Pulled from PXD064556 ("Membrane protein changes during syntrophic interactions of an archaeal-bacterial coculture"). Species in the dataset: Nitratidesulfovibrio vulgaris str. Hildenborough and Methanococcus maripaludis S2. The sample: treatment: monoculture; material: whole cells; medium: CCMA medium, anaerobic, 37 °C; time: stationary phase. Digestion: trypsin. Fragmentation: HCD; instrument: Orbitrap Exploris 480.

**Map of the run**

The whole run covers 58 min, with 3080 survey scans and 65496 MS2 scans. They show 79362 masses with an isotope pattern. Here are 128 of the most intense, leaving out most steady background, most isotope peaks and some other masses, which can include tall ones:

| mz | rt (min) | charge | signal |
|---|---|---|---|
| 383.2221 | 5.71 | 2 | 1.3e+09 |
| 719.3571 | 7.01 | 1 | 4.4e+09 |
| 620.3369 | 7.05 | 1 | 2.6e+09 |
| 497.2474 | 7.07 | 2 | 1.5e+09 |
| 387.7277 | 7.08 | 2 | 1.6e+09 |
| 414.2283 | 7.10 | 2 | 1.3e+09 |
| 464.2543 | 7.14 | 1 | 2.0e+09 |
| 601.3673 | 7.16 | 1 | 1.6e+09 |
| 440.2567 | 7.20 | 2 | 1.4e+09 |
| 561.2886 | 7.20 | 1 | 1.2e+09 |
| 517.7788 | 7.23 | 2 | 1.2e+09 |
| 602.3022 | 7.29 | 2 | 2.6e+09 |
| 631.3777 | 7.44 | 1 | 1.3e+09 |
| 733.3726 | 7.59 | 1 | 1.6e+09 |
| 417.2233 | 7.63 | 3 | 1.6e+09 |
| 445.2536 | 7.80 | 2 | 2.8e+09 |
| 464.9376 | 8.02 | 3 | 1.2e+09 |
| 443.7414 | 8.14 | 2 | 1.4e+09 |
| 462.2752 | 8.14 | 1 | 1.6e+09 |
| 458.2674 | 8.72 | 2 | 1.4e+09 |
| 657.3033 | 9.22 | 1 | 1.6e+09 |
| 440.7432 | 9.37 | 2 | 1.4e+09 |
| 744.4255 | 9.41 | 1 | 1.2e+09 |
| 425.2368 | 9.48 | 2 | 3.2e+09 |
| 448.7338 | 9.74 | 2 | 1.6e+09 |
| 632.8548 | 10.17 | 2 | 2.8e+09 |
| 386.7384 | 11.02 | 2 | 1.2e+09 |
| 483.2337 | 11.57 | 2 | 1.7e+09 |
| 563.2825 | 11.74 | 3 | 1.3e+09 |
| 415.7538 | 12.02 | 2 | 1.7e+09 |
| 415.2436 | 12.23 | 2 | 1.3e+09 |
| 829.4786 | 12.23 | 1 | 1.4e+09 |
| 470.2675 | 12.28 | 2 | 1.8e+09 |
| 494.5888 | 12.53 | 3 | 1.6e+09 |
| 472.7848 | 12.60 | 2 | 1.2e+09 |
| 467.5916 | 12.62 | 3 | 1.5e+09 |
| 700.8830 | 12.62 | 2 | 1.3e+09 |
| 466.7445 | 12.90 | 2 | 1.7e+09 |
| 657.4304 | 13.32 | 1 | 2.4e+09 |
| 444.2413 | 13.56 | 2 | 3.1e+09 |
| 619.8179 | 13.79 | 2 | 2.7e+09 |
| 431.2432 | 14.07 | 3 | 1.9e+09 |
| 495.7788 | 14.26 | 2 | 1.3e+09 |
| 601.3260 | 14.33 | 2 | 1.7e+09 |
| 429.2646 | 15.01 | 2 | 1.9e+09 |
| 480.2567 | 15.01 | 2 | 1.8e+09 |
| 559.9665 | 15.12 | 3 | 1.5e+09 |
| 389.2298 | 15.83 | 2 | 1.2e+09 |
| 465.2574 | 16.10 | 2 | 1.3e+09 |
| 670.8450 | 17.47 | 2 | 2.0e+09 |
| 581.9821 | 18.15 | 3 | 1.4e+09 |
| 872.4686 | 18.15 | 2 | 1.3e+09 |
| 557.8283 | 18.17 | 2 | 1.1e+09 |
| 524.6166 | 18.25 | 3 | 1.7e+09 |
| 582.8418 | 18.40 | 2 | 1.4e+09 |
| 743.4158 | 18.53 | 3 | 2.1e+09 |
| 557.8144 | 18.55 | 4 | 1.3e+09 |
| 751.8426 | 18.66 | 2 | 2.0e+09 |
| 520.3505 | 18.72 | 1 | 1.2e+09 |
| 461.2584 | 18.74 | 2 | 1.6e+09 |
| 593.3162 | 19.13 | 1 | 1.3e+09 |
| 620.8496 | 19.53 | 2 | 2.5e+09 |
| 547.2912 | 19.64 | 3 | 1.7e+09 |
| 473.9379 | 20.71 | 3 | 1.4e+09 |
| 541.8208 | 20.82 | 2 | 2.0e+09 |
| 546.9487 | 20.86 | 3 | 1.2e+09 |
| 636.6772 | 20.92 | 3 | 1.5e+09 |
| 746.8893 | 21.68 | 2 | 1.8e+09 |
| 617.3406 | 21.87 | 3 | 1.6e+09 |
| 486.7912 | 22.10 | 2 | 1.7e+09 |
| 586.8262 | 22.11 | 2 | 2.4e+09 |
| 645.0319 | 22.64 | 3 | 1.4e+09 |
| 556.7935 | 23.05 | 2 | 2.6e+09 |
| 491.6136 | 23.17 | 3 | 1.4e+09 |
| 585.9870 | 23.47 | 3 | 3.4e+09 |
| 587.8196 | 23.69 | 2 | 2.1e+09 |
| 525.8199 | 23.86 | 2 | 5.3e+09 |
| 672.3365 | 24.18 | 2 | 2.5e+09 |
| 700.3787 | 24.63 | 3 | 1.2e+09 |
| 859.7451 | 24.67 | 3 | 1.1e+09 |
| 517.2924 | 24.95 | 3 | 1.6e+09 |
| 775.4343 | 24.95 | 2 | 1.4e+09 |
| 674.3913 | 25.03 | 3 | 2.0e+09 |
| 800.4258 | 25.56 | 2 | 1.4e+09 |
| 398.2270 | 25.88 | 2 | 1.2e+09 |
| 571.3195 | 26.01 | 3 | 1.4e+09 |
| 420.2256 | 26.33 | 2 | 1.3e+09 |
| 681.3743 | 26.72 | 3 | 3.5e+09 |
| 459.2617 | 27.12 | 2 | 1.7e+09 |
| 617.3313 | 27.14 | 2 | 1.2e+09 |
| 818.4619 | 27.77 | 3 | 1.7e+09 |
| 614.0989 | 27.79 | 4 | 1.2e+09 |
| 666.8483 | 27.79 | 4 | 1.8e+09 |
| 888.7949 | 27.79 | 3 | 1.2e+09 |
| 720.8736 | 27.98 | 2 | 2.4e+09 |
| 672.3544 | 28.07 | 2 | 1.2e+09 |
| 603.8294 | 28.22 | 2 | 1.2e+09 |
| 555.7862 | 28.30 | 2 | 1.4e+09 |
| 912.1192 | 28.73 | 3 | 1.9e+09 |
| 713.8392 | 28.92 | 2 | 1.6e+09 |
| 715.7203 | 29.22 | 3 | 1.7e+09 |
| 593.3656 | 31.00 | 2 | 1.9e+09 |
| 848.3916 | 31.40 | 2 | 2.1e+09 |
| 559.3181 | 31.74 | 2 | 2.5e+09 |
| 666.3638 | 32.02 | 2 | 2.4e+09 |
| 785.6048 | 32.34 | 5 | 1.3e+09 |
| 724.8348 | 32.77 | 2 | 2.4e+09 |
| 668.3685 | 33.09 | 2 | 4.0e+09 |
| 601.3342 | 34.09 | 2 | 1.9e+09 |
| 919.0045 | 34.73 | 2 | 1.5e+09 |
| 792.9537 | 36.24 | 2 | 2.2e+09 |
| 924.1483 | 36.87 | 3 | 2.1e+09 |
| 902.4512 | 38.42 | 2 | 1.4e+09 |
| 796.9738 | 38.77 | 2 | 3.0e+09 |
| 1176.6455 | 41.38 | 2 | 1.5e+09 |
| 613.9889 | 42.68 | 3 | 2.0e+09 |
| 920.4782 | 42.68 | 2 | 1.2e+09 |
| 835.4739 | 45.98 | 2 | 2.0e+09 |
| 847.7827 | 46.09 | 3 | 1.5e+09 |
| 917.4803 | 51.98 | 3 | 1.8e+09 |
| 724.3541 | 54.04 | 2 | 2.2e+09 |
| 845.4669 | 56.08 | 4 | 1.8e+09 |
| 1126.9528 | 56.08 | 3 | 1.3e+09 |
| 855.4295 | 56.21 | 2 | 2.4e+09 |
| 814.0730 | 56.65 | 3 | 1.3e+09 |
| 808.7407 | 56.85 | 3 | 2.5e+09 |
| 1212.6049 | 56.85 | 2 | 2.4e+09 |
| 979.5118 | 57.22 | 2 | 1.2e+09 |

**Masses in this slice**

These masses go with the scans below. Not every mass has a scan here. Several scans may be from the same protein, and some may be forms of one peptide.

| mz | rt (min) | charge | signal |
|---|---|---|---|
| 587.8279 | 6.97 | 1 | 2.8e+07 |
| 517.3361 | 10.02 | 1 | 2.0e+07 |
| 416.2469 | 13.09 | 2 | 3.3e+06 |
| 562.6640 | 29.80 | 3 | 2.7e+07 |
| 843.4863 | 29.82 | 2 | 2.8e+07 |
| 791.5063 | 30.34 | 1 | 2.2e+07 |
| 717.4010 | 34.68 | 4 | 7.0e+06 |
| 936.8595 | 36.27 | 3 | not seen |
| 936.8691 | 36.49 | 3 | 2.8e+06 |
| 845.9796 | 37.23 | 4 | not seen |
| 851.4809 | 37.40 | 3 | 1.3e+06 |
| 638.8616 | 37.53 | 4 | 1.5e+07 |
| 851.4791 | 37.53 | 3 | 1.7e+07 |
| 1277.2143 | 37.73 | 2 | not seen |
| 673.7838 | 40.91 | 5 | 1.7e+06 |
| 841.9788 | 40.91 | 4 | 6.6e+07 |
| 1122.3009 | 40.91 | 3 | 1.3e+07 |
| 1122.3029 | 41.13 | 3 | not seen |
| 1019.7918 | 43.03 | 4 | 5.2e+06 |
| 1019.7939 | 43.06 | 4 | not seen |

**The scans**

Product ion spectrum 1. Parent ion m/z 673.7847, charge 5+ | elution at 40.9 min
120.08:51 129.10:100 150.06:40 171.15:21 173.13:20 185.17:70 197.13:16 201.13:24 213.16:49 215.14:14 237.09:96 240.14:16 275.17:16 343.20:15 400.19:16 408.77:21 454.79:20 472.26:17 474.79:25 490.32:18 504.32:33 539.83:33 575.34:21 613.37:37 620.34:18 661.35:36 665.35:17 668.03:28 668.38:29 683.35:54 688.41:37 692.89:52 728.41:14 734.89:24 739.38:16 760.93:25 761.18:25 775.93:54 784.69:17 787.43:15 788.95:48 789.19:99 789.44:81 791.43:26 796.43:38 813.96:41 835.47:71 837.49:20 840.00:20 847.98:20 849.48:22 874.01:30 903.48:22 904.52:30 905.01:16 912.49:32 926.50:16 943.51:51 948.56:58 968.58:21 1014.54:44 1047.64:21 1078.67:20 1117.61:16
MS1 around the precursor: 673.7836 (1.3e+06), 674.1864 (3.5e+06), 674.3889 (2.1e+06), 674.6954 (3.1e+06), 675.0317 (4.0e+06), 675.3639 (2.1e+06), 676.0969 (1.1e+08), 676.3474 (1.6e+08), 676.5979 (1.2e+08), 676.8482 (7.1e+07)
Assigned peaks:
- y5, 575.34
- y7²⁺ +IK, 408.77
- y10 +GED, 1117.61
- y13²⁺ +PAV, 692.89
- y15²⁺ +EI, 813.96
- y16²⁺ +A, 849.48
- b2 +IV, 213.16
- y17-H2O²⁺, 904.52
- y17-NH3²⁺, 905.01
- b7-NH3, 796.43
- b8-H2O²⁺, 454.79
- a2, 185.17
Likeliest peptide: IVLETEKLLNSDALKAEIPAVGEDIKVMGLR (confidence 0.60)
From: S-adenosylmethionine synthase (mat, P0CW63), if the peptide is right

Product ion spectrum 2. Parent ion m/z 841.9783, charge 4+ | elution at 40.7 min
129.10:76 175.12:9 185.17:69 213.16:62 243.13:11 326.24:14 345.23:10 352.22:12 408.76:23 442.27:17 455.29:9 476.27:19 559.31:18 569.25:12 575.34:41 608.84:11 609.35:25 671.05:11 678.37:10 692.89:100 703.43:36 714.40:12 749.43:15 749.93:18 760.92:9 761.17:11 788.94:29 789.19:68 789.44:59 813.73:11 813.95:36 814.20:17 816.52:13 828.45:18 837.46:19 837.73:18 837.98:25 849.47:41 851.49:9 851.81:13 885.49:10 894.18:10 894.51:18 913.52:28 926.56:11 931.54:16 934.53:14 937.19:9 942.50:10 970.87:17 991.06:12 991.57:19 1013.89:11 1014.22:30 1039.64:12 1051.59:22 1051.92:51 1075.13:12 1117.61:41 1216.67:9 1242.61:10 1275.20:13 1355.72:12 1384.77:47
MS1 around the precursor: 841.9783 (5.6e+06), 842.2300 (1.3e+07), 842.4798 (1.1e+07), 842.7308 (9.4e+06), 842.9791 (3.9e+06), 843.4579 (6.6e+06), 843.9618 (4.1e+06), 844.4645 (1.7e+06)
Assigned peaks:
- y1 +R, 175.12
- y3 +GL, 345.23
- y4 +M, 476.27
- y5 +V, 575.34
- y6 +K, 703.43
- y6²⁺, 352.22
- y7²⁺ +I, 408.76
- y8 +D, 931.54
- y10 +GE, 1117.61
- y10²⁺, 559.31
- y11 +V, 1216.67
- y11²⁺, 608.84
- y13 +PA, 1384.77
- y13²⁺, 692.89
- y14²⁺ +I, 749.43
- y15²⁺ +E, 813.95
- y16²⁺ +A, 849.47
- y17²⁺ +K, 913.52
- y17³⁺, 609.35
- y24³⁺, 851.49
- y25³⁺ +K, 894.18
- y26³⁺ +E, 937.19
- y27³⁺ +T, 970.87
- y28³⁺ +E, 1013.89
- y29³⁺ +L, 1051.59
- y29⁴⁺, 788.94
- b2 +IV, 213.16
- b3 +L, 326.24
- b4 +E, 455.29
- b8, 926.56
- b9 +L, 1039.64
- b12²⁺ +NSD, 678.37
- b17²⁺, 934.53
- b18²⁺ +I, 991.06
- b24²⁺, 1275.20
- a2, 185.17
- prec-NH3⁴⁺, 837.73
- int. LE, 243.13
- int. LKAE, 442.27
- y14²⁺+i, 749.93
- y29⁴⁺+i, 789.19
- y29⁴⁺+2i, 789.44
- prec-NH3⁴⁺+i, 837.98
- y25³⁺+i, 894.51
- b18²⁺+i, 991.57
- y28³⁺+i, 1014.22
- y29³⁺+i, 1051.92
Likeliest peptide: IVLETEKLLNSDALKAEIPAVGEDIKVMGLR (confidence 0.99)
From: S-adenosylmethionine synthase (mat, P0CW63)

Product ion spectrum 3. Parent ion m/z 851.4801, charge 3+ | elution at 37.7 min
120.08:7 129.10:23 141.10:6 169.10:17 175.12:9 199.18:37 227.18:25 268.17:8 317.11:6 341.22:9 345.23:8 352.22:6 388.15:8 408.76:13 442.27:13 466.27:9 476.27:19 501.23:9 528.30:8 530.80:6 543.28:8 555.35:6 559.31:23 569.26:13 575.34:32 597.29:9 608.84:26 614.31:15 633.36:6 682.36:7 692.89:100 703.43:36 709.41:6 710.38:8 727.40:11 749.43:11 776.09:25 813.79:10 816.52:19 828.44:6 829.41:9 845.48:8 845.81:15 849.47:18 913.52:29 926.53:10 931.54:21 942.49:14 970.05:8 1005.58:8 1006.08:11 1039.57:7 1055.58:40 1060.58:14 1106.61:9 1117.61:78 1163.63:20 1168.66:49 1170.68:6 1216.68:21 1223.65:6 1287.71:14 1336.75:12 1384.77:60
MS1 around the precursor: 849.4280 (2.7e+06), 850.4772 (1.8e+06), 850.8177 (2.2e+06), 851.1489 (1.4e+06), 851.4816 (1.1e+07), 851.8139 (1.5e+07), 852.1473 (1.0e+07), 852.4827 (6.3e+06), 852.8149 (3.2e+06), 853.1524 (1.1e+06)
Compared with scan 2, the neutral mass is about 812.47 Da lighter. Recurring here: scan 2's y10²⁺, y11, y11²⁺, y13, y13²⁺, y14²⁺, y16²⁺ and y17²⁺. Moved by the same mass, divided by the ion's charge: scan 2's b9 to 227.18 (b2 here), b17²⁺ to 528.30 (b10²⁺ here).
Assigned peaks:
- y1 +R, 175.12
- y3 +GL, 345.23
- y4 +M, 476.27
- y5 +V, 575.34
- y6 +K, 703.43
- y6²⁺, 352.22
- y7 +I, 816.52
- y7²⁺, 408.76
- y8 +D, 931.54
- y8²⁺, 466.27
- y9 +E, 1060.58
- y9²⁺, 530.80
- y10 +G, 1117.61
- y10²⁺, 559.31
- y11 +V, 1216.68
- y11²⁺, 608.84
- y12 +A, 1287.71
- y13 +P, 1384.77
- y13²⁺, 692.89
- y14²⁺ +I, 749.43
- y16²⁺ +AE, 849.47
- y17²⁺ +K, 913.52
- y18²⁺ +L, 970.05
- y19²⁺ +A, 1005.58
- y21²⁺ +SD, 1106.61
- y22²⁺ +N, 1163.63
- y22³⁺, 776.09
- b2 +LL, 227.18
- b3 +N, 341.22
- b5 +SD, 543.28
- b6 +A, 614.31
- b7 +L, 727.40
- b9 +KA, 926.53
- b10 +E, 1055.58
- b10²⁺, 528.30
- b11 +I, 1168.66
- b12²⁺ +P, 633.36
- b13 +A, 1336.75
- b6-NH3, 597.29
- b7-NH3, 710.38
- b14-H2O²⁺, 709.41
- a2, 199.18
- prec-NH3³⁺, 845.81
- int. PA-CO, 141.10
- int. PA, 169.10
- int. PAV, 268.17
- int. NSD, 317.11
- int. NSDA, 388.15
- int. LKAE, 442.27
- int. PAVGED, 569.26
- y19²⁺+i, 1006.08
Likeliest peptide: LLNSDALKAEIPAVGEDIKVMGLR (confidence 0.99)
From: S-adenosylmethionine synthase (mat, P0CW63)

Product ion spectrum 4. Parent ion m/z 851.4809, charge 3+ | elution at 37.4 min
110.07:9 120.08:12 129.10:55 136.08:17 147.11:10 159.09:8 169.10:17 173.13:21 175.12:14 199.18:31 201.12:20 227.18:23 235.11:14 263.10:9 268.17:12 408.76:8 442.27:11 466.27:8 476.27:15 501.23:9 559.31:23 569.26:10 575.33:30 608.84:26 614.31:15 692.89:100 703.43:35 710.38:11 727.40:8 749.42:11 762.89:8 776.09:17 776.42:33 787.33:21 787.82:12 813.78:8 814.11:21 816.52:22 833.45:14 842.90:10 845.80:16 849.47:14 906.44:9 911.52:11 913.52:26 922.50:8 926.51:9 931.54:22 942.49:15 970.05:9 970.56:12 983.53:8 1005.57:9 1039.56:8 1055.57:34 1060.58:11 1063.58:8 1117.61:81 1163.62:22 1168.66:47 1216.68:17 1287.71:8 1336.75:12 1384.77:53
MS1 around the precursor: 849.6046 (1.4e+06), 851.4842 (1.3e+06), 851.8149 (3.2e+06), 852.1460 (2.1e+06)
The same precursor as scan 3 and at about the same time. Shared peaks include scan 3's y13²⁺, y14²⁺, y16²⁺, y17²⁺, y18²⁺, y19²⁺, y22²⁺ and y22³⁺.
Assigned peaks:
- y1 +R, 175.12
- y4 +MGL, 476.27
- y5 +V, 575.33
- y6 +K, 703.43
- y7 +I, 816.52
- y7²⁺, 408.76
- y8 +D, 931.54
- y8²⁺, 466.27
- y9 +E, 1060.58
- y10 +G, 1117.61
- y10²⁺, 559.31
- y11 +V, 1216.68
- y11²⁺, 608.84
- y12 +A, 1287.71
- y13 +P, 1384.77
- y13²⁺, 692.89
- y14²⁺ +I, 749.42
- y16²⁺ +AE, 849.47
- y17²⁺ +K, 913.52
- y18²⁺ +L, 970.05
- y19²⁺ +A, 1005.57
- y22²⁺ +NSD, 1163.62
- y22³⁺, 776.09
- y23³⁺ +L, 813.78
- b2 +LL, 227.18
- b6, 614.31
- b7 +L, 727.40
- b10 +KAE, 1055.57
- b11 +I, 1168.66
- b13 +PA, 1336.75
- b7-NH3, 710.38
- a2, 199.18
- prec-NH3³⁺, 845.80
- int. PA, 169.10
- int. PAV, 268.17
- int. LKAE, 442.27
- y22³⁺+i, 776.42
- y23³⁺+i, 814.11
- y18²⁺+i, 970.56
Likeliest peptide: LLNSDALKAEIPAVGEDIKVMGLR (confidence 0.99)
From: S-adenosylmethionine synthase (mat, P0CW63)

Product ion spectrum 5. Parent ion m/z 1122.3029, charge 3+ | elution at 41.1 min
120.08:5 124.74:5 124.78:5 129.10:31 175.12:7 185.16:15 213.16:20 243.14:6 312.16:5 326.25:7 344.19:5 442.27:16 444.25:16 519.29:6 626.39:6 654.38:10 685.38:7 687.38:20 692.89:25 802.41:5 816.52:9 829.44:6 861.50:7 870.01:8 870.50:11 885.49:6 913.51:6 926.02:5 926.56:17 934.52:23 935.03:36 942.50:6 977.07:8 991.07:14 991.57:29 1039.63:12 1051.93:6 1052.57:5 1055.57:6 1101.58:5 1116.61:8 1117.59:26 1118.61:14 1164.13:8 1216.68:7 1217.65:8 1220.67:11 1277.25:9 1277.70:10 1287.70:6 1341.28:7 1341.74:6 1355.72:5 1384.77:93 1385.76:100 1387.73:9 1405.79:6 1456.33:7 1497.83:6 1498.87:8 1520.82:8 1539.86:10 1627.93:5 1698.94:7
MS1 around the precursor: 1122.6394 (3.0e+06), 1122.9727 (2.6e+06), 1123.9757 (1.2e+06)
The same neutral mass as scan 2, at another charge and at about the same time. Recurring here: scan 2's b17²⁺, b18²⁺, y1, y10, y11, y13, y13²⁺ and y17²⁺.
Assigned peaks:
- y1 +R, 175.12
- y7, 816.52
- y10 +GED, 1117.59
- y11 +V, 1216.68
- y12 +A, 1287.70
- y13 +P, 1384.77
- y13²⁺, 692.89
- y14 +I, 1497.83
- y17²⁺ +KAE, 913.51
- b2 +IV, 213.16
- b3 +L, 326.25
- b6 +ETE, 685.38
- b8 +KL, 926.56
- b9 +L, 1039.63
- b12 +NSD, 1355.72
- b14 +AL, 1539.86
- b16²⁺ +KA, 870.01
- b17²⁺ +E, 934.52
- b18²⁺ +I, 991.07
- b23²⁺, 1217.65
- b16-NH3²⁺, 861.50
- b17-NH3²⁺, 926.02
- a2, 185.16
- prec-NH3³⁺, 1116.61
- int. LE, 243.14
- int. LKAE, 442.27
- b17²⁺+i, 935.03
- b18²⁺+i, 991.57
- y13+i, 1385.76
Likeliest peptide: IVLETEKLLNSDALKAEIPAVGEDIKVMGLR (confidence 0.99)
From: S-adenosylmethionine synthase (mat, P0CW63)

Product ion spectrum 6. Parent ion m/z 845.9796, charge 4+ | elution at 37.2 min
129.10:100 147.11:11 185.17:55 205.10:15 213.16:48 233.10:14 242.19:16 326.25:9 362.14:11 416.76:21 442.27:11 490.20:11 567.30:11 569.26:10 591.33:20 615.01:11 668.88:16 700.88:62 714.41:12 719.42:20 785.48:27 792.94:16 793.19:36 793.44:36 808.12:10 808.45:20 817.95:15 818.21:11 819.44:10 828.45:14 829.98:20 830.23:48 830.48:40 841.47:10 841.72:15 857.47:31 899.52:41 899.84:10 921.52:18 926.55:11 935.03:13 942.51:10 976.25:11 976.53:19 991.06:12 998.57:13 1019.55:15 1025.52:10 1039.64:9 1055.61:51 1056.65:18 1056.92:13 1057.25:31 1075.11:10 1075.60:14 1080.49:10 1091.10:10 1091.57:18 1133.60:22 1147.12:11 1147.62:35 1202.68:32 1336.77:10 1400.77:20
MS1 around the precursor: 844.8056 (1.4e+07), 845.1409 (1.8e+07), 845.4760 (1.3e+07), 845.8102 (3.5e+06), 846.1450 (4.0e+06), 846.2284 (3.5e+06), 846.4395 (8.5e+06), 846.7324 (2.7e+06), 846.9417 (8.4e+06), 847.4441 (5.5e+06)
Compared with scan 5, this peptide measures about 16.00 Da heavier. The peaks in common include scan 5's b2, b3, b8, b9 and b18²⁺. Shifted by that mass, divided by the ion's charge: scan 5's y10 to 1133.60, y13 to 1400.77, y13²⁺ to 700.88, y17²⁺ to 921.52.
Assigned peaks:
- y5, 591.33
- y6 +K, 719.42
- y7²⁺ +I, 416.76
- y10 +GED, 1133.60
- y10²⁺, 567.30
- y13 +PAV, 1400.77
- y13²⁺, 700.88
- y16²⁺ +AEI, 857.47
- y17²⁺ +K, 921.52
- y25³⁺, 899.52
- y26³⁺ +E, 942.51
- y29³⁺ +LET, 1056.92
- y29⁴⁺, 792.94
- b2 +IV, 213.16
- b3 +L, 326.25
- b8, 926.55
- b9 +L, 1039.64
- b18²⁺, 991.06
- b20²⁺ +PA, 1075.11
- y13-CH4SO, 1336.77
- y13-CH4SO²⁺, 668.88
- a2, 185.17
- prec-CH4SO⁴⁺, 829.98
- prec-H2O⁴⁺, 841.47
- prec-NH3⁴⁺, 841.72
- int. LKAE, 442.27
- int. PAVGED, 569.26
- y29⁴⁺+i, 793.19
- y29⁴⁺+2i, 793.44
- prec-CH4SO⁴⁺+i, 830.23
- prec-CH4SO⁴⁺+2i, 830.48
- y29³⁺+i, 1057.25
Likeliest peptide: IVLETEKLLNSDALKAEIPAVGEDIKVM[+15.9949]GLR (confidence 0.90)
From: S-adenosylmethionine synthase (mat, P0CW63)
Another precursor seems to contribute: TMEQFGVNPISEIVK, charge 2, m/z 846.44; its peaks: y1 147.11, b2 233.10, b3 362.14, b4 490.20, y7 785.48, y10 1055.61, y11 1202.68

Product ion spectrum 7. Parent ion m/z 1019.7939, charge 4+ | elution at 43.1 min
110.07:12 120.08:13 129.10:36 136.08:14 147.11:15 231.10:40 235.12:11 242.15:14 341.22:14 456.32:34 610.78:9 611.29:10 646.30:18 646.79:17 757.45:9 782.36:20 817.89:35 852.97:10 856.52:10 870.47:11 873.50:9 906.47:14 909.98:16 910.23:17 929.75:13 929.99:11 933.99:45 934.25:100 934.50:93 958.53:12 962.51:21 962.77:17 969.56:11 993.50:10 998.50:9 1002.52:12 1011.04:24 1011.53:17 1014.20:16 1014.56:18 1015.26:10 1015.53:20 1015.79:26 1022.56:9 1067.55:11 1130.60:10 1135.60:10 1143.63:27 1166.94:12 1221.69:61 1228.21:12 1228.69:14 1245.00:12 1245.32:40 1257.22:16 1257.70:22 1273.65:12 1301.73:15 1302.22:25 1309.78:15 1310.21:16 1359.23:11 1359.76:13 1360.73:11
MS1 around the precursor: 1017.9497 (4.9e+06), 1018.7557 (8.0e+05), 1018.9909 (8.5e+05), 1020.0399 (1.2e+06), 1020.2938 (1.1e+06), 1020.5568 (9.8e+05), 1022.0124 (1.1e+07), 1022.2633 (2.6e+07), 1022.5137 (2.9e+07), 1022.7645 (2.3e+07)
Assigned peaks:
- y1 +K, 147.11
- y8, 873.50
- y12, 1360.73
- y18²⁺, 1022.56
- y22²⁺, 1221.69
- y23²⁺ +A, 1257.22
- y33³⁺, 1166.94
- y35³⁺ +PH, 1245.00
- y35⁴⁺, 933.99
- b2 +TE, 231.10
- b15²⁺, 782.36
- b16²⁺ +A, 817.89
- y1-H2O, 129.10
- prec-NH3⁴⁺, 1015.53
- int. LLN, 341.22
- imm H, 110.07
- imm F, 120.08
- y35⁴⁺+i, 934.25
- y35⁴⁺+2i, 934.50
- prec-NH3⁴⁺+i, 1015.79
- y35³⁺+i, 1245.32
Likeliest peptide: TEIPHANDTSFGVGHAPLSTTEKIVLETEKLLNSDALK (confidence 0.60)
From: S-adenosylmethionine synthase (mat, P0CW63), if the peptide is right

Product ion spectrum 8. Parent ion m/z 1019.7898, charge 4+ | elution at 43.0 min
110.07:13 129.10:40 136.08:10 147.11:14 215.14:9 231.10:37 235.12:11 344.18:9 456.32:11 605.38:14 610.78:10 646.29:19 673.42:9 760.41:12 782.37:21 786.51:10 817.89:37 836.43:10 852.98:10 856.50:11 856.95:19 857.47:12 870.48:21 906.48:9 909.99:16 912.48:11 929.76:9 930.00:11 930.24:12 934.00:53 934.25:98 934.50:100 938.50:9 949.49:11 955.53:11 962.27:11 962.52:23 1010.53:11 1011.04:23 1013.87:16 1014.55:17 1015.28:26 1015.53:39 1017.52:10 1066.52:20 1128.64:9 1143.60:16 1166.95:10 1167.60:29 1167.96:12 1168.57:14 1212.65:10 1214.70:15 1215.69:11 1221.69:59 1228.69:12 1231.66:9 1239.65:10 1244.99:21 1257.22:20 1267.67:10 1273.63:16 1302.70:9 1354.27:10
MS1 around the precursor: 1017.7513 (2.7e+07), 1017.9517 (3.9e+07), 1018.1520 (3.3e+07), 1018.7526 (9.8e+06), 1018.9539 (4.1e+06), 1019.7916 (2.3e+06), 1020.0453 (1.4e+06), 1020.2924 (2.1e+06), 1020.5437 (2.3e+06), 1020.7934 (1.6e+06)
Assigned peaks:
- y1 +K, 147.11
- y7, 760.41
- y22²⁺, 1221.69
- y23²⁺ +A, 1257.22
- y25²⁺ +GH, 1354.27
- y33³⁺, 1166.95
- y34³⁺ +H, 1212.65
- y35³⁺ +P, 1244.99
- y35⁴⁺, 934.00
- y36⁴⁺ +I, 962.27
- b2 +TE, 231.10
- b3 +I, 344.18
- b15²⁺, 782.37
- b16²⁺ +A, 817.89
- y1-H2O, 129.10
- prec-H2O⁴⁺, 1015.28
- prec-NH3⁴⁺, 1015.53
- imm H, 110.07
- y35⁴⁺+i, 934.25
- y35⁴⁺+2i, 934.50
- y36⁴⁺+i, 962.52
Likeliest peptide: TEIPHANDTSFGVGHAPLSTTEKIVLETEKLLNSDALK (confidence 0.60)
From: S-adenosylmethionine synthase (mat, P0CW63), if the peptide is right

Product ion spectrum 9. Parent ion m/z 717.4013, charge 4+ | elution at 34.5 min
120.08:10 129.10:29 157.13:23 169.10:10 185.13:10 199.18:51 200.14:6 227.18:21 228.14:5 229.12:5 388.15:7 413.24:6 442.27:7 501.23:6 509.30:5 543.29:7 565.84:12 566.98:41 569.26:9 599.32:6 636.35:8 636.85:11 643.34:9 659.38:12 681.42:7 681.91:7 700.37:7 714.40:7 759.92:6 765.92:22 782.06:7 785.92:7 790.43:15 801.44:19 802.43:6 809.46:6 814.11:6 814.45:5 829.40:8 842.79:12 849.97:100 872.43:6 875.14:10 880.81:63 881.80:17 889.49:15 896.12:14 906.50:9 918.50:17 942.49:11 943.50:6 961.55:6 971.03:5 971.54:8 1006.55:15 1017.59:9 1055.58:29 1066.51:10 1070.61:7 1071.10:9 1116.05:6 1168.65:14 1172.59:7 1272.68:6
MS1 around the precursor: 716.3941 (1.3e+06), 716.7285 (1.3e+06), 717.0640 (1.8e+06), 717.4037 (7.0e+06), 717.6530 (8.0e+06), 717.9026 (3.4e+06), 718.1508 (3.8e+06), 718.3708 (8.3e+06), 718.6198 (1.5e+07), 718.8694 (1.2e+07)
Relative to scan 4, the neutral mass is about 314.16 Da heavier. The peaks in common include that scan's b2, b10 and b11. Moved by the same mass, divided by the ion's charge: that scan's y4 to 790.43 (y7 here), y5 to 889.49 (y8 here), y6 to 1017.59 (y9 here), y7²⁺ to 565.84 (y10²⁺ here), y11²⁺ to 765.92 (y14²⁺ here).
Assigned peaks:
- y6, 659.38
- y7 +M, 790.43
- y8 +V, 889.49
- y9 +K, 1017.59
- y9²⁺, 509.30
- y10²⁺ +I, 565.84
- y14²⁺, 765.92
- y15²⁺ +A, 801.44
- y16²⁺ +P, 849.97
- y16³⁺, 566.98
- y17²⁺ +I, 906.50
- y18²⁺ +E, 971.03
- y19²⁺ +A, 1006.55
- y24³⁺, 842.79
- y25³⁺ +N, 880.81
- y26³⁺ +L, 918.50
- b2 +LL, 227.18
- b5 +NSD, 543.29
- b10, 1055.58
- b11 +I, 1168.65
- y1-H2O, 129.10
- b16-H2O²⁺, 802.43
- a2, 199.18
- int. AL-CO, 157.13
- int. PA, 169.10
- int. AL, 185.13
- int. KA, 200.14
- int. LN, 228.14
- int. DI, 229.12
- int. NSDA, 388.15
- int. LKAE, 442.27
- int. PAVGED, 569.26
- y18²⁺+i, 971.54
Likeliest peptide: LLNSDALKAEIPAVGEDIKVMGLREGK (confidence 0.99)
From: S-adenosylmethionine synthase (mat, P0CW63)

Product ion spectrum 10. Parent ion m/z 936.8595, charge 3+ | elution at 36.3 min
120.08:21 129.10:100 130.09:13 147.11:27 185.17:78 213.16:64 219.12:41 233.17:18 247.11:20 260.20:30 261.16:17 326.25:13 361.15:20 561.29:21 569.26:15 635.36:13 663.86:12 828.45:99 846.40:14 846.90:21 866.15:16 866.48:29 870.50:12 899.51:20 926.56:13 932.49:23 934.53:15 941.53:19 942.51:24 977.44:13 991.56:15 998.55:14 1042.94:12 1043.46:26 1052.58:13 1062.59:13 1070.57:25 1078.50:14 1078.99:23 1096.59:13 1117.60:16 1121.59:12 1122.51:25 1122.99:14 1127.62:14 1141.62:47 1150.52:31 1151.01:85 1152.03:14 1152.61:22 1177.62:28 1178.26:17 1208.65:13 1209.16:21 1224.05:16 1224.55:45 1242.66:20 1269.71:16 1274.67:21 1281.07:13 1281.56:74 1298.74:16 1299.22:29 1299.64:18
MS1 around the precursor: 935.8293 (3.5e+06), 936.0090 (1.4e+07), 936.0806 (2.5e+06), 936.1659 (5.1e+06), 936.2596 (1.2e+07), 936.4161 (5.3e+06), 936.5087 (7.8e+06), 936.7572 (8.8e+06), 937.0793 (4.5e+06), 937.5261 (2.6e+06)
Relative to scan 2, the neutral mass is about 556.33 Da lighter. Recurring here: scan 2's b2, b3, b8 and b17²⁺. Moved by the same mass, divided by the ion's charge: that scan's y10 to 561.29 (y5 here), y13 to 828.45 (y8 here), y17²⁺ to 635.36 (y12²⁺ here), y29³⁺ to 866.15 (y24³⁺ here).
Assigned peaks:
- y1 +K, 147.11
- y2 +I, 260.20
- y5 +GED, 561.29
- y8 +PAV, 828.45
- y9 +I, 941.53
- y10 +E, 1070.57
- y11 +A, 1141.62
- y12 +K, 1269.71
- y12²⁺, 635.36
- y19²⁺, 998.55
- y20²⁺ +K, 1062.59
- y24³⁺, 866.15
- b2 +IV, 213.16
- b3 +L, 326.25
- b8, 926.56
- b17²⁺, 934.53
- y1-H2O, 129.10
- y1-NH3, 130.09
- b23-NH3²⁺, 1209.16
- a2, 185.17
- int. PAVGED, 569.26
- y24³⁺+i, 866.48
Likeliest peptide: IVLETEKLLNSDALKAEIPAVGEDIK (confidence 0.99)
From: S-adenosylmethionine synthase (mat, P0CW63)

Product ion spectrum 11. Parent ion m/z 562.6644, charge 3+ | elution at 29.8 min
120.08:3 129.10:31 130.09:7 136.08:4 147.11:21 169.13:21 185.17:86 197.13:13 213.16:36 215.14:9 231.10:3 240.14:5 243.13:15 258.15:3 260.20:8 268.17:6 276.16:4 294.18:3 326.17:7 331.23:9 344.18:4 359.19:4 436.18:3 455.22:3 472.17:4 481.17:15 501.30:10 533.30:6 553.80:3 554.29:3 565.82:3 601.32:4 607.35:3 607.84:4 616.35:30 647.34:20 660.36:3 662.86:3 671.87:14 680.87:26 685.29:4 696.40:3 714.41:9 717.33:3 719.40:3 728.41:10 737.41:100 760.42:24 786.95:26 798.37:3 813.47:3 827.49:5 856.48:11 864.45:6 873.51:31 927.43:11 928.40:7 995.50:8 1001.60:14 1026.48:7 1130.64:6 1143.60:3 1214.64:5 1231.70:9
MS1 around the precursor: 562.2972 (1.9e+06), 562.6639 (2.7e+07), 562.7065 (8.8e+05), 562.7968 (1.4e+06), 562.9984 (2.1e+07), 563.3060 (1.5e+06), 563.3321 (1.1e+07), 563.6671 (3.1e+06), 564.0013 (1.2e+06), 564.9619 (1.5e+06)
Against scan 10, this peptide measures about 1122.59 Da lighter. The peaks in common include that scan's b2, y1 and y2. Moved by the same mass, divided by the ion's charge: that scan's y20²⁺ to 501.30 (y9²⁺ here).
Assigned peaks:
- y1 +K, 147.11
- y2 +L, 260.20
- y3 +A, 331.23
- y5 +SD, 533.30
- y6 +N, 647.34
- y7 +L, 760.42
- y8 +L, 873.51
- y9 +K, 1001.60
- y9²⁺, 501.30
- y10 +E, 1130.64
- y10²⁺, 565.82
- y11 +T, 1231.70
- y11²⁺, 616.35
- y12²⁺ +E, 680.87
- y13²⁺ +L, 737.41
- y14²⁺ +V, 786.95
- b2 +IV, 213.16
- b7, 813.47
- y1-H2O, 129.10
- y1-NH3, 130.09
- y5-H2O²⁺, 258.15
- y8-NH3, 856.48
- y11-NH3²⁺, 607.84
- y12-H2O²⁺, 671.87
- y13-H2O²⁺, 728.41
- a2, 185.17
- int. LE-CO, 215.14
- int. ET, 231.10
- int. LE, 243.13
- int. LET-H2O, 326.17
- int. LET, 344.18
- int. TEK, 359.19
Likeliest peptide: IVLETEKLLNSDALK (confidence 0.99)
From: S-adenosylmethionine synthase (mat, P0CW63)

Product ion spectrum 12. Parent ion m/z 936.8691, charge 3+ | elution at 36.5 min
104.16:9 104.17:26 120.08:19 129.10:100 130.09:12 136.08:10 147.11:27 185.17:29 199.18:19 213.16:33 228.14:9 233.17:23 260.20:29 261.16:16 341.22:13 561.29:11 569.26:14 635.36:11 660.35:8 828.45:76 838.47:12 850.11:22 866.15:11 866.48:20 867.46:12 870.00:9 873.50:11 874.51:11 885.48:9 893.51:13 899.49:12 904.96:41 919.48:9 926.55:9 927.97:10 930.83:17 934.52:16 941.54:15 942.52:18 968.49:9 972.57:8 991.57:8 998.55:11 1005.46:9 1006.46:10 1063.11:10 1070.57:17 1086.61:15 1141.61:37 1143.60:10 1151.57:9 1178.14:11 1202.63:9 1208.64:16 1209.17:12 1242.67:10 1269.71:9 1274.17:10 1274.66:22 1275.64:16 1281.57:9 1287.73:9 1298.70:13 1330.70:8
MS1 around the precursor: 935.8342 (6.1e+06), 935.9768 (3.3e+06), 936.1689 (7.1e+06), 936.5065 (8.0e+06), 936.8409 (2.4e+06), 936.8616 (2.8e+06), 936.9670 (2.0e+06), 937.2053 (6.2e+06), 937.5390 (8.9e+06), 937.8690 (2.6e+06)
The same precursor as scan 10 and at about the same time. Recurring here: that scan's y8, y9, y10, y11, y12, y12²⁺, y19²⁺ and y24³⁺.
Assigned peaks:
- y1 +K, 147.11
- y2 +I, 260.20
- y5 +GED, 561.29
- y6 +V, 660.35
- y8 +PA, 828.45
- y9 +I, 941.54
- y10 +E, 1070.57
- y11 +A, 1141.61
- y12 +K, 1269.71
- y12²⁺, 635.36
- y17²⁺, 885.48
- y19²⁺ +LL, 998.55
- y24²⁺, 1298.70
- y24³⁺, 866.15
- b2 +IV, 213.16
- b8, 926.55
- b16²⁺, 870.00
- b17²⁺ +E, 934.52
- y1-H2O, 129.10
- y1-NH3, 130.09
- b23-NH3²⁺, 1209.17
- a2, 185.17
- int. AVG, 228.14
- int. LLN, 341.22
- int. PAVGED, 569.26
- y24³⁺+i, 866.48
Likeliest peptide: IVLETEKLLNSDALKAEIPAVGEDIK (confidence 0.90)
From: S-adenosylmethionine synthase (mat, P0CW63)

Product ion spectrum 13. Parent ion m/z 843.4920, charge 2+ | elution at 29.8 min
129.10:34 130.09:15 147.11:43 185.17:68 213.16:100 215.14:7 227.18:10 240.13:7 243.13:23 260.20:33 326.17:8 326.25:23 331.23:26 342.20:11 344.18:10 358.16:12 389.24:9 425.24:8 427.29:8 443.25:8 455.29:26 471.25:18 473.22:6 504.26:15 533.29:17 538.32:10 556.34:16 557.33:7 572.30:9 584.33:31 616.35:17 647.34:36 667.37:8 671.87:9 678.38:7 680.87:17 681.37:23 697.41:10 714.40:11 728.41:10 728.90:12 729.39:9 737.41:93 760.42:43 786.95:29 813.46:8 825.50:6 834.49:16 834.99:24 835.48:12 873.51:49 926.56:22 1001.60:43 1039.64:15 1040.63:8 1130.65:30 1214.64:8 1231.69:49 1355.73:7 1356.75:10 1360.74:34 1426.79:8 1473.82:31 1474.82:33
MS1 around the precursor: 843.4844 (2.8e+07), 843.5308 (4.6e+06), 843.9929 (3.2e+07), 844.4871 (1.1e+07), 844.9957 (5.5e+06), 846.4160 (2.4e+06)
Same neutral mass as scan 11, at another charge and at about the same time. Shared peaks include scan 11's y8, y9, y10, y11, y11²⁺, y12²⁺, y13²⁺ and y14²⁺.
Assigned peaks:
- y1 +K, 147.11
- y2 +L, 260.20
- y3 +A, 331.23
- y5 +SD, 533.29
- y6 +N, 647.34
- y7 +L, 760.42
- y8 +L, 873.51
- y9 +K, 1001.60
- y10 +E, 1130.65
- y11 +T, 1231.69
- y11²⁺, 616.35
- y12 +E, 1360.74
- y12²⁺, 680.87
- y13 +L, 1473.82
- y13²⁺, 737.41
- y14²⁺ +V, 786.95
- b2 +IV, 213.16
- b3 +L, 326.25
- b4 +E, 455.29
- b5 +T, 556.34
- b8 +EKL, 926.56
- b9 +L, 1039.64
- b12 +NSD, 1355.73
- b12²⁺, 678.38
- b13 +A, 1426.79
- y1-H2O, 129.10
- y1-NH3, 130.09
- y12-H2O²⁺, 671.87
- y13-H2O²⁺, 728.41
- y13-NH3²⁺, 728.90
- b5-H2O, 538.32
- b6-H2O, 667.37
- a2, 185.17
- a4, 427.29
- prec-H2O²⁺, 834.49
- int. LE-CO, 215.14
- int. LL, 227.18
- int. LE, 243.13
- int. LET-H2O, 326.17
- int. VLE, 342.20
- int. LET, 344.18
- int. VLET, 443.25
- int. LETE, 473.22
- y12²⁺+i, 681.37
- prec-H2O²⁺+i, 834.99
- y13+i, 1474.82
Likeliest peptide: IVLETEKLLNSDALK (confidence 0.99)
From: S-adenosylmethionine synthase (mat, P0CW63)

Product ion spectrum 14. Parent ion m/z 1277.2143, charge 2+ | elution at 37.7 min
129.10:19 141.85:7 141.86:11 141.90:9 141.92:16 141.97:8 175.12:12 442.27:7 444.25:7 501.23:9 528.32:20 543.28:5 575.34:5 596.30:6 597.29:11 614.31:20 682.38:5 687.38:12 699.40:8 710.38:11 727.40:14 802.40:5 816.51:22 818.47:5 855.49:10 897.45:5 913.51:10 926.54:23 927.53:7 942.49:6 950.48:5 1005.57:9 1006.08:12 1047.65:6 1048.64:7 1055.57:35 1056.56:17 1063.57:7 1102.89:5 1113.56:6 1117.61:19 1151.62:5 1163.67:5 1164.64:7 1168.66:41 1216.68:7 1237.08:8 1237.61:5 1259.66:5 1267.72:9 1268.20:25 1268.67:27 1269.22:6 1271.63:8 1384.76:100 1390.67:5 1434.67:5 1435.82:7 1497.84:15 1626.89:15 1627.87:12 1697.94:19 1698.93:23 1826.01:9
Assigned peaks:
- y1 +R, 175.12
- y5, 575.34
- y7 +IK, 816.51
- y10 +GED, 1117.61
- y11 +V, 1216.68
- y13 +PA, 1384.76
- y14 +I, 1497.84
- y15 +E, 1626.89
- y16 +A, 1697.94
- y17 +K, 1826.01
- y17²⁺, 913.51
- y19²⁺ +AL, 1005.57
- b5, 543.28
- b6 +A, 614.31
- b7 +L, 727.40
- b8 +K, 855.49
- b9 +A, 926.54
- b10 +E, 1055.57
- b11 +I, 1168.66
- b14 +PAV, 1435.82
- b6-H2O, 596.30
- b6-NH3, 597.29
- b7-NH3, 710.38
- b11-NH3, 1151.62
- a7, 699.40
- prec-H2O²⁺, 1267.72
- prec-NH3²⁺, 1268.20
- int. LKAE, 442.27
- y19²⁺+i, 1006.08
Likeliest peptide: LLNSDALKAEIPAVGEDIKVMGLR as its M+1 isotope (confidence 0.99)
From: S-adenosylmethionine synthase (mat, P0CW63)

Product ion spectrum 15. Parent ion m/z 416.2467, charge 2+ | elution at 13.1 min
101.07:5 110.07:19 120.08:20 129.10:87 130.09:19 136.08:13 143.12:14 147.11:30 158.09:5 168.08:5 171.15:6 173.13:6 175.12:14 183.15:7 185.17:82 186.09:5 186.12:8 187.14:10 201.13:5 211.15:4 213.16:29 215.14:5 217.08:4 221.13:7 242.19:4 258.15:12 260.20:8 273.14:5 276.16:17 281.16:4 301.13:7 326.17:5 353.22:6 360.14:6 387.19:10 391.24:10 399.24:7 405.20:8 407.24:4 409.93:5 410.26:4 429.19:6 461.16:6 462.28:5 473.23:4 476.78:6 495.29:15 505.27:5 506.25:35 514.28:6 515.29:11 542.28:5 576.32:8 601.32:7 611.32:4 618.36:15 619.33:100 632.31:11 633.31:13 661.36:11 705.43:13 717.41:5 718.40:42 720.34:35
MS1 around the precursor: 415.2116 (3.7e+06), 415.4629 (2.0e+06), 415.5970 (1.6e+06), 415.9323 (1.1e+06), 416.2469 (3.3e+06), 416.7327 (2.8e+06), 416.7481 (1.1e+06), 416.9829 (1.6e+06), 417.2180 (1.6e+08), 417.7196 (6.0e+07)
Relative to scan 13, this peptide measures about 854.49 Da lighter. Shared peaks include scan 13's b2 and y1. Shifted by that mass: scan 13's y10 to 276.16 (y2 here), y12 to 506.25 (y4 here), y13 to 619.33 (y5 here).
Assigned peaks:
- y1 +K, 147.11
- y2 +E, 276.16
- y4 +ET, 506.25
- y5 +L, 619.33
- y6 +V, 718.40
- b2 +IV, 213.16
- y1-H2O, 129.10
- y1-NH3, 130.09
- y2-H2O, 258.15
- y5-H2O, 601.32
- a2, 185.17
- prec-H2O²⁺, 407.24
- int. ETE, 360.14
- int. LETE, 473.23
Likeliest peptide: IVLETEK (confidence 0.90)
From: S-adenosylmethionine synthase (mat, P0CW63)

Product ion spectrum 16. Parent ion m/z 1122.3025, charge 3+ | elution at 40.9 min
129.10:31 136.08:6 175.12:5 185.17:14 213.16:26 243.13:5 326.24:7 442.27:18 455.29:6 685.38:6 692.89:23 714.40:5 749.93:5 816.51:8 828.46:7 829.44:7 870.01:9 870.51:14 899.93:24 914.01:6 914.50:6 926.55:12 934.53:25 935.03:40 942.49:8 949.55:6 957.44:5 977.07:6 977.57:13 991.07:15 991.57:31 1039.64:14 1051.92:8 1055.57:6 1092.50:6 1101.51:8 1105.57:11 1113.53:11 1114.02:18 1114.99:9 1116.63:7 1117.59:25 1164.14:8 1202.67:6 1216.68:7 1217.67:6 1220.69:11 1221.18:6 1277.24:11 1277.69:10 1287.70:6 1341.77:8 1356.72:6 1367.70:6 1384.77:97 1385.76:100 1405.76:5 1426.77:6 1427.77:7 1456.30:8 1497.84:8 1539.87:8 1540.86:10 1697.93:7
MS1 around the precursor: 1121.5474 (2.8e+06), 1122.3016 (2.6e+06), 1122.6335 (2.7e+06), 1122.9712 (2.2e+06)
The same precursor as scan 5 and at about the same time. The peaks in common include that scan's y1, y7, y10, y11, y12, y13, y13²⁺ and y14.
Assigned peaks:
- y1 +R, 175.12
- y7, 816.51
- y10 +GED, 1117.59
- y11 +V, 1216.68
- y12 +A, 1287.70
- y13 +P, 1384.77
- y13²⁺, 692.89
- y14 +I, 1497.84
- y16 +AE, 1697.93
- b2 +IV, 213.16
- b3 +L, 326.24
- b4 +E, 455.29
- b6 +TE, 685.38
- b8 +KL, 926.55
- b9 +L, 1039.64
- b13, 1426.77
- b14 +L, 1539.87
- b16²⁺ +KA, 870.01
- b17²⁺ +E, 934.53
- b18²⁺ +I, 991.07
- b23²⁺, 1217.67
- y8-NH3, 914.50
- a2, 185.17
- prec-NH3³⁺, 1116.63
- int. LE, 243.13
- int. LKAE, 442.27
- b16²⁺+i, 870.51
- b17²⁺+i, 935.03
- b18²⁺+i, 991.57
- y13+i, 1385.76
- b13+i, 1427.77
- b14+i, 1540.86
Likeliest peptide: IVLETEKLLNSDALKAEIPAVGEDIKVMGLR (confidence 0.99)
From: S-adenosylmethionine synthase (mat, P0CW63)

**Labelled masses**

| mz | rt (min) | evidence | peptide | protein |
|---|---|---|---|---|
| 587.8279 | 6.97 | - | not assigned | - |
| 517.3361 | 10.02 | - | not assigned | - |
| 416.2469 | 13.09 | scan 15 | IVLETEK | mat |
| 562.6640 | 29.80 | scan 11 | IVLETEKLLNSDALK | mat |
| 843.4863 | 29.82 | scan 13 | IVLETEKLLNSDALK | mat |
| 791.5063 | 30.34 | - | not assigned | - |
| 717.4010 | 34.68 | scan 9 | LLNSDALKAEIPAVGEDIKVMGLREGK | mat |
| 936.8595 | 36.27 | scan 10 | IVLETEKLLNSDALKAEIPAVGEDIK | mat |
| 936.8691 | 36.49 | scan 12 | IVLETEKLLNSDALKAEIPAVGEDIK | mat |
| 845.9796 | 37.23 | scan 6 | IVLETEKLLNSDALKAEIPAVGEDIKVM[+15.9949]GLR | mat |
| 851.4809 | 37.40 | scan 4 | LLNSDALKAEIPAVGEDIKVMGLR | mat |
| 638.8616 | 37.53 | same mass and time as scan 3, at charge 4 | LLNSDALKAEIPAVGEDIKVMGLR | mat |
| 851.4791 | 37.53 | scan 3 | LLNSDALKAEIPAVGEDIKVMGLR | mat |
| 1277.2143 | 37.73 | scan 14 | LLNSDALKAEIPAVGEDIKVMGLR as its M+1 isotope | mat |
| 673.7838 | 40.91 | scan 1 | IVLETEKLLNSDALKAEIPAVGEDIKVMGLR (uncertain) | mat, if the peptide is right |
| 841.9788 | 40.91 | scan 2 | IVLETEKLLNSDALKAEIPAVGEDIKVMGLR | mat |
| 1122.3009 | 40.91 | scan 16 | IVLETEKLLNSDALKAEIPAVGEDIKVMGLR | mat |
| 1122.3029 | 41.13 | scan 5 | IVLETEKLLNSDALKAEIPAVGEDIKVMGLR | mat |
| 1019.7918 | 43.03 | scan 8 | TEIPHANDTSFGVGHAPLSTTEKIVLETEKLLNSDALK (uncertain) | mat, if the peptide is right |
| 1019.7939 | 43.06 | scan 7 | TEIPHANDTSFGVGHAPLSTTEKIVLETEKLLNSDALK (uncertain) | mat, if the peptide is right |

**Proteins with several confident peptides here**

- Scans 2, 3, 4, 5, 6, 9, 10, 11, 12, 13, 14, 15 and 16: 6 peptides of S-adenosylmethionine synthase (mat, P0CW63). These scans cover residues 179-212 of its 405 residues. Scans 1, 7 and 8 may belong here too.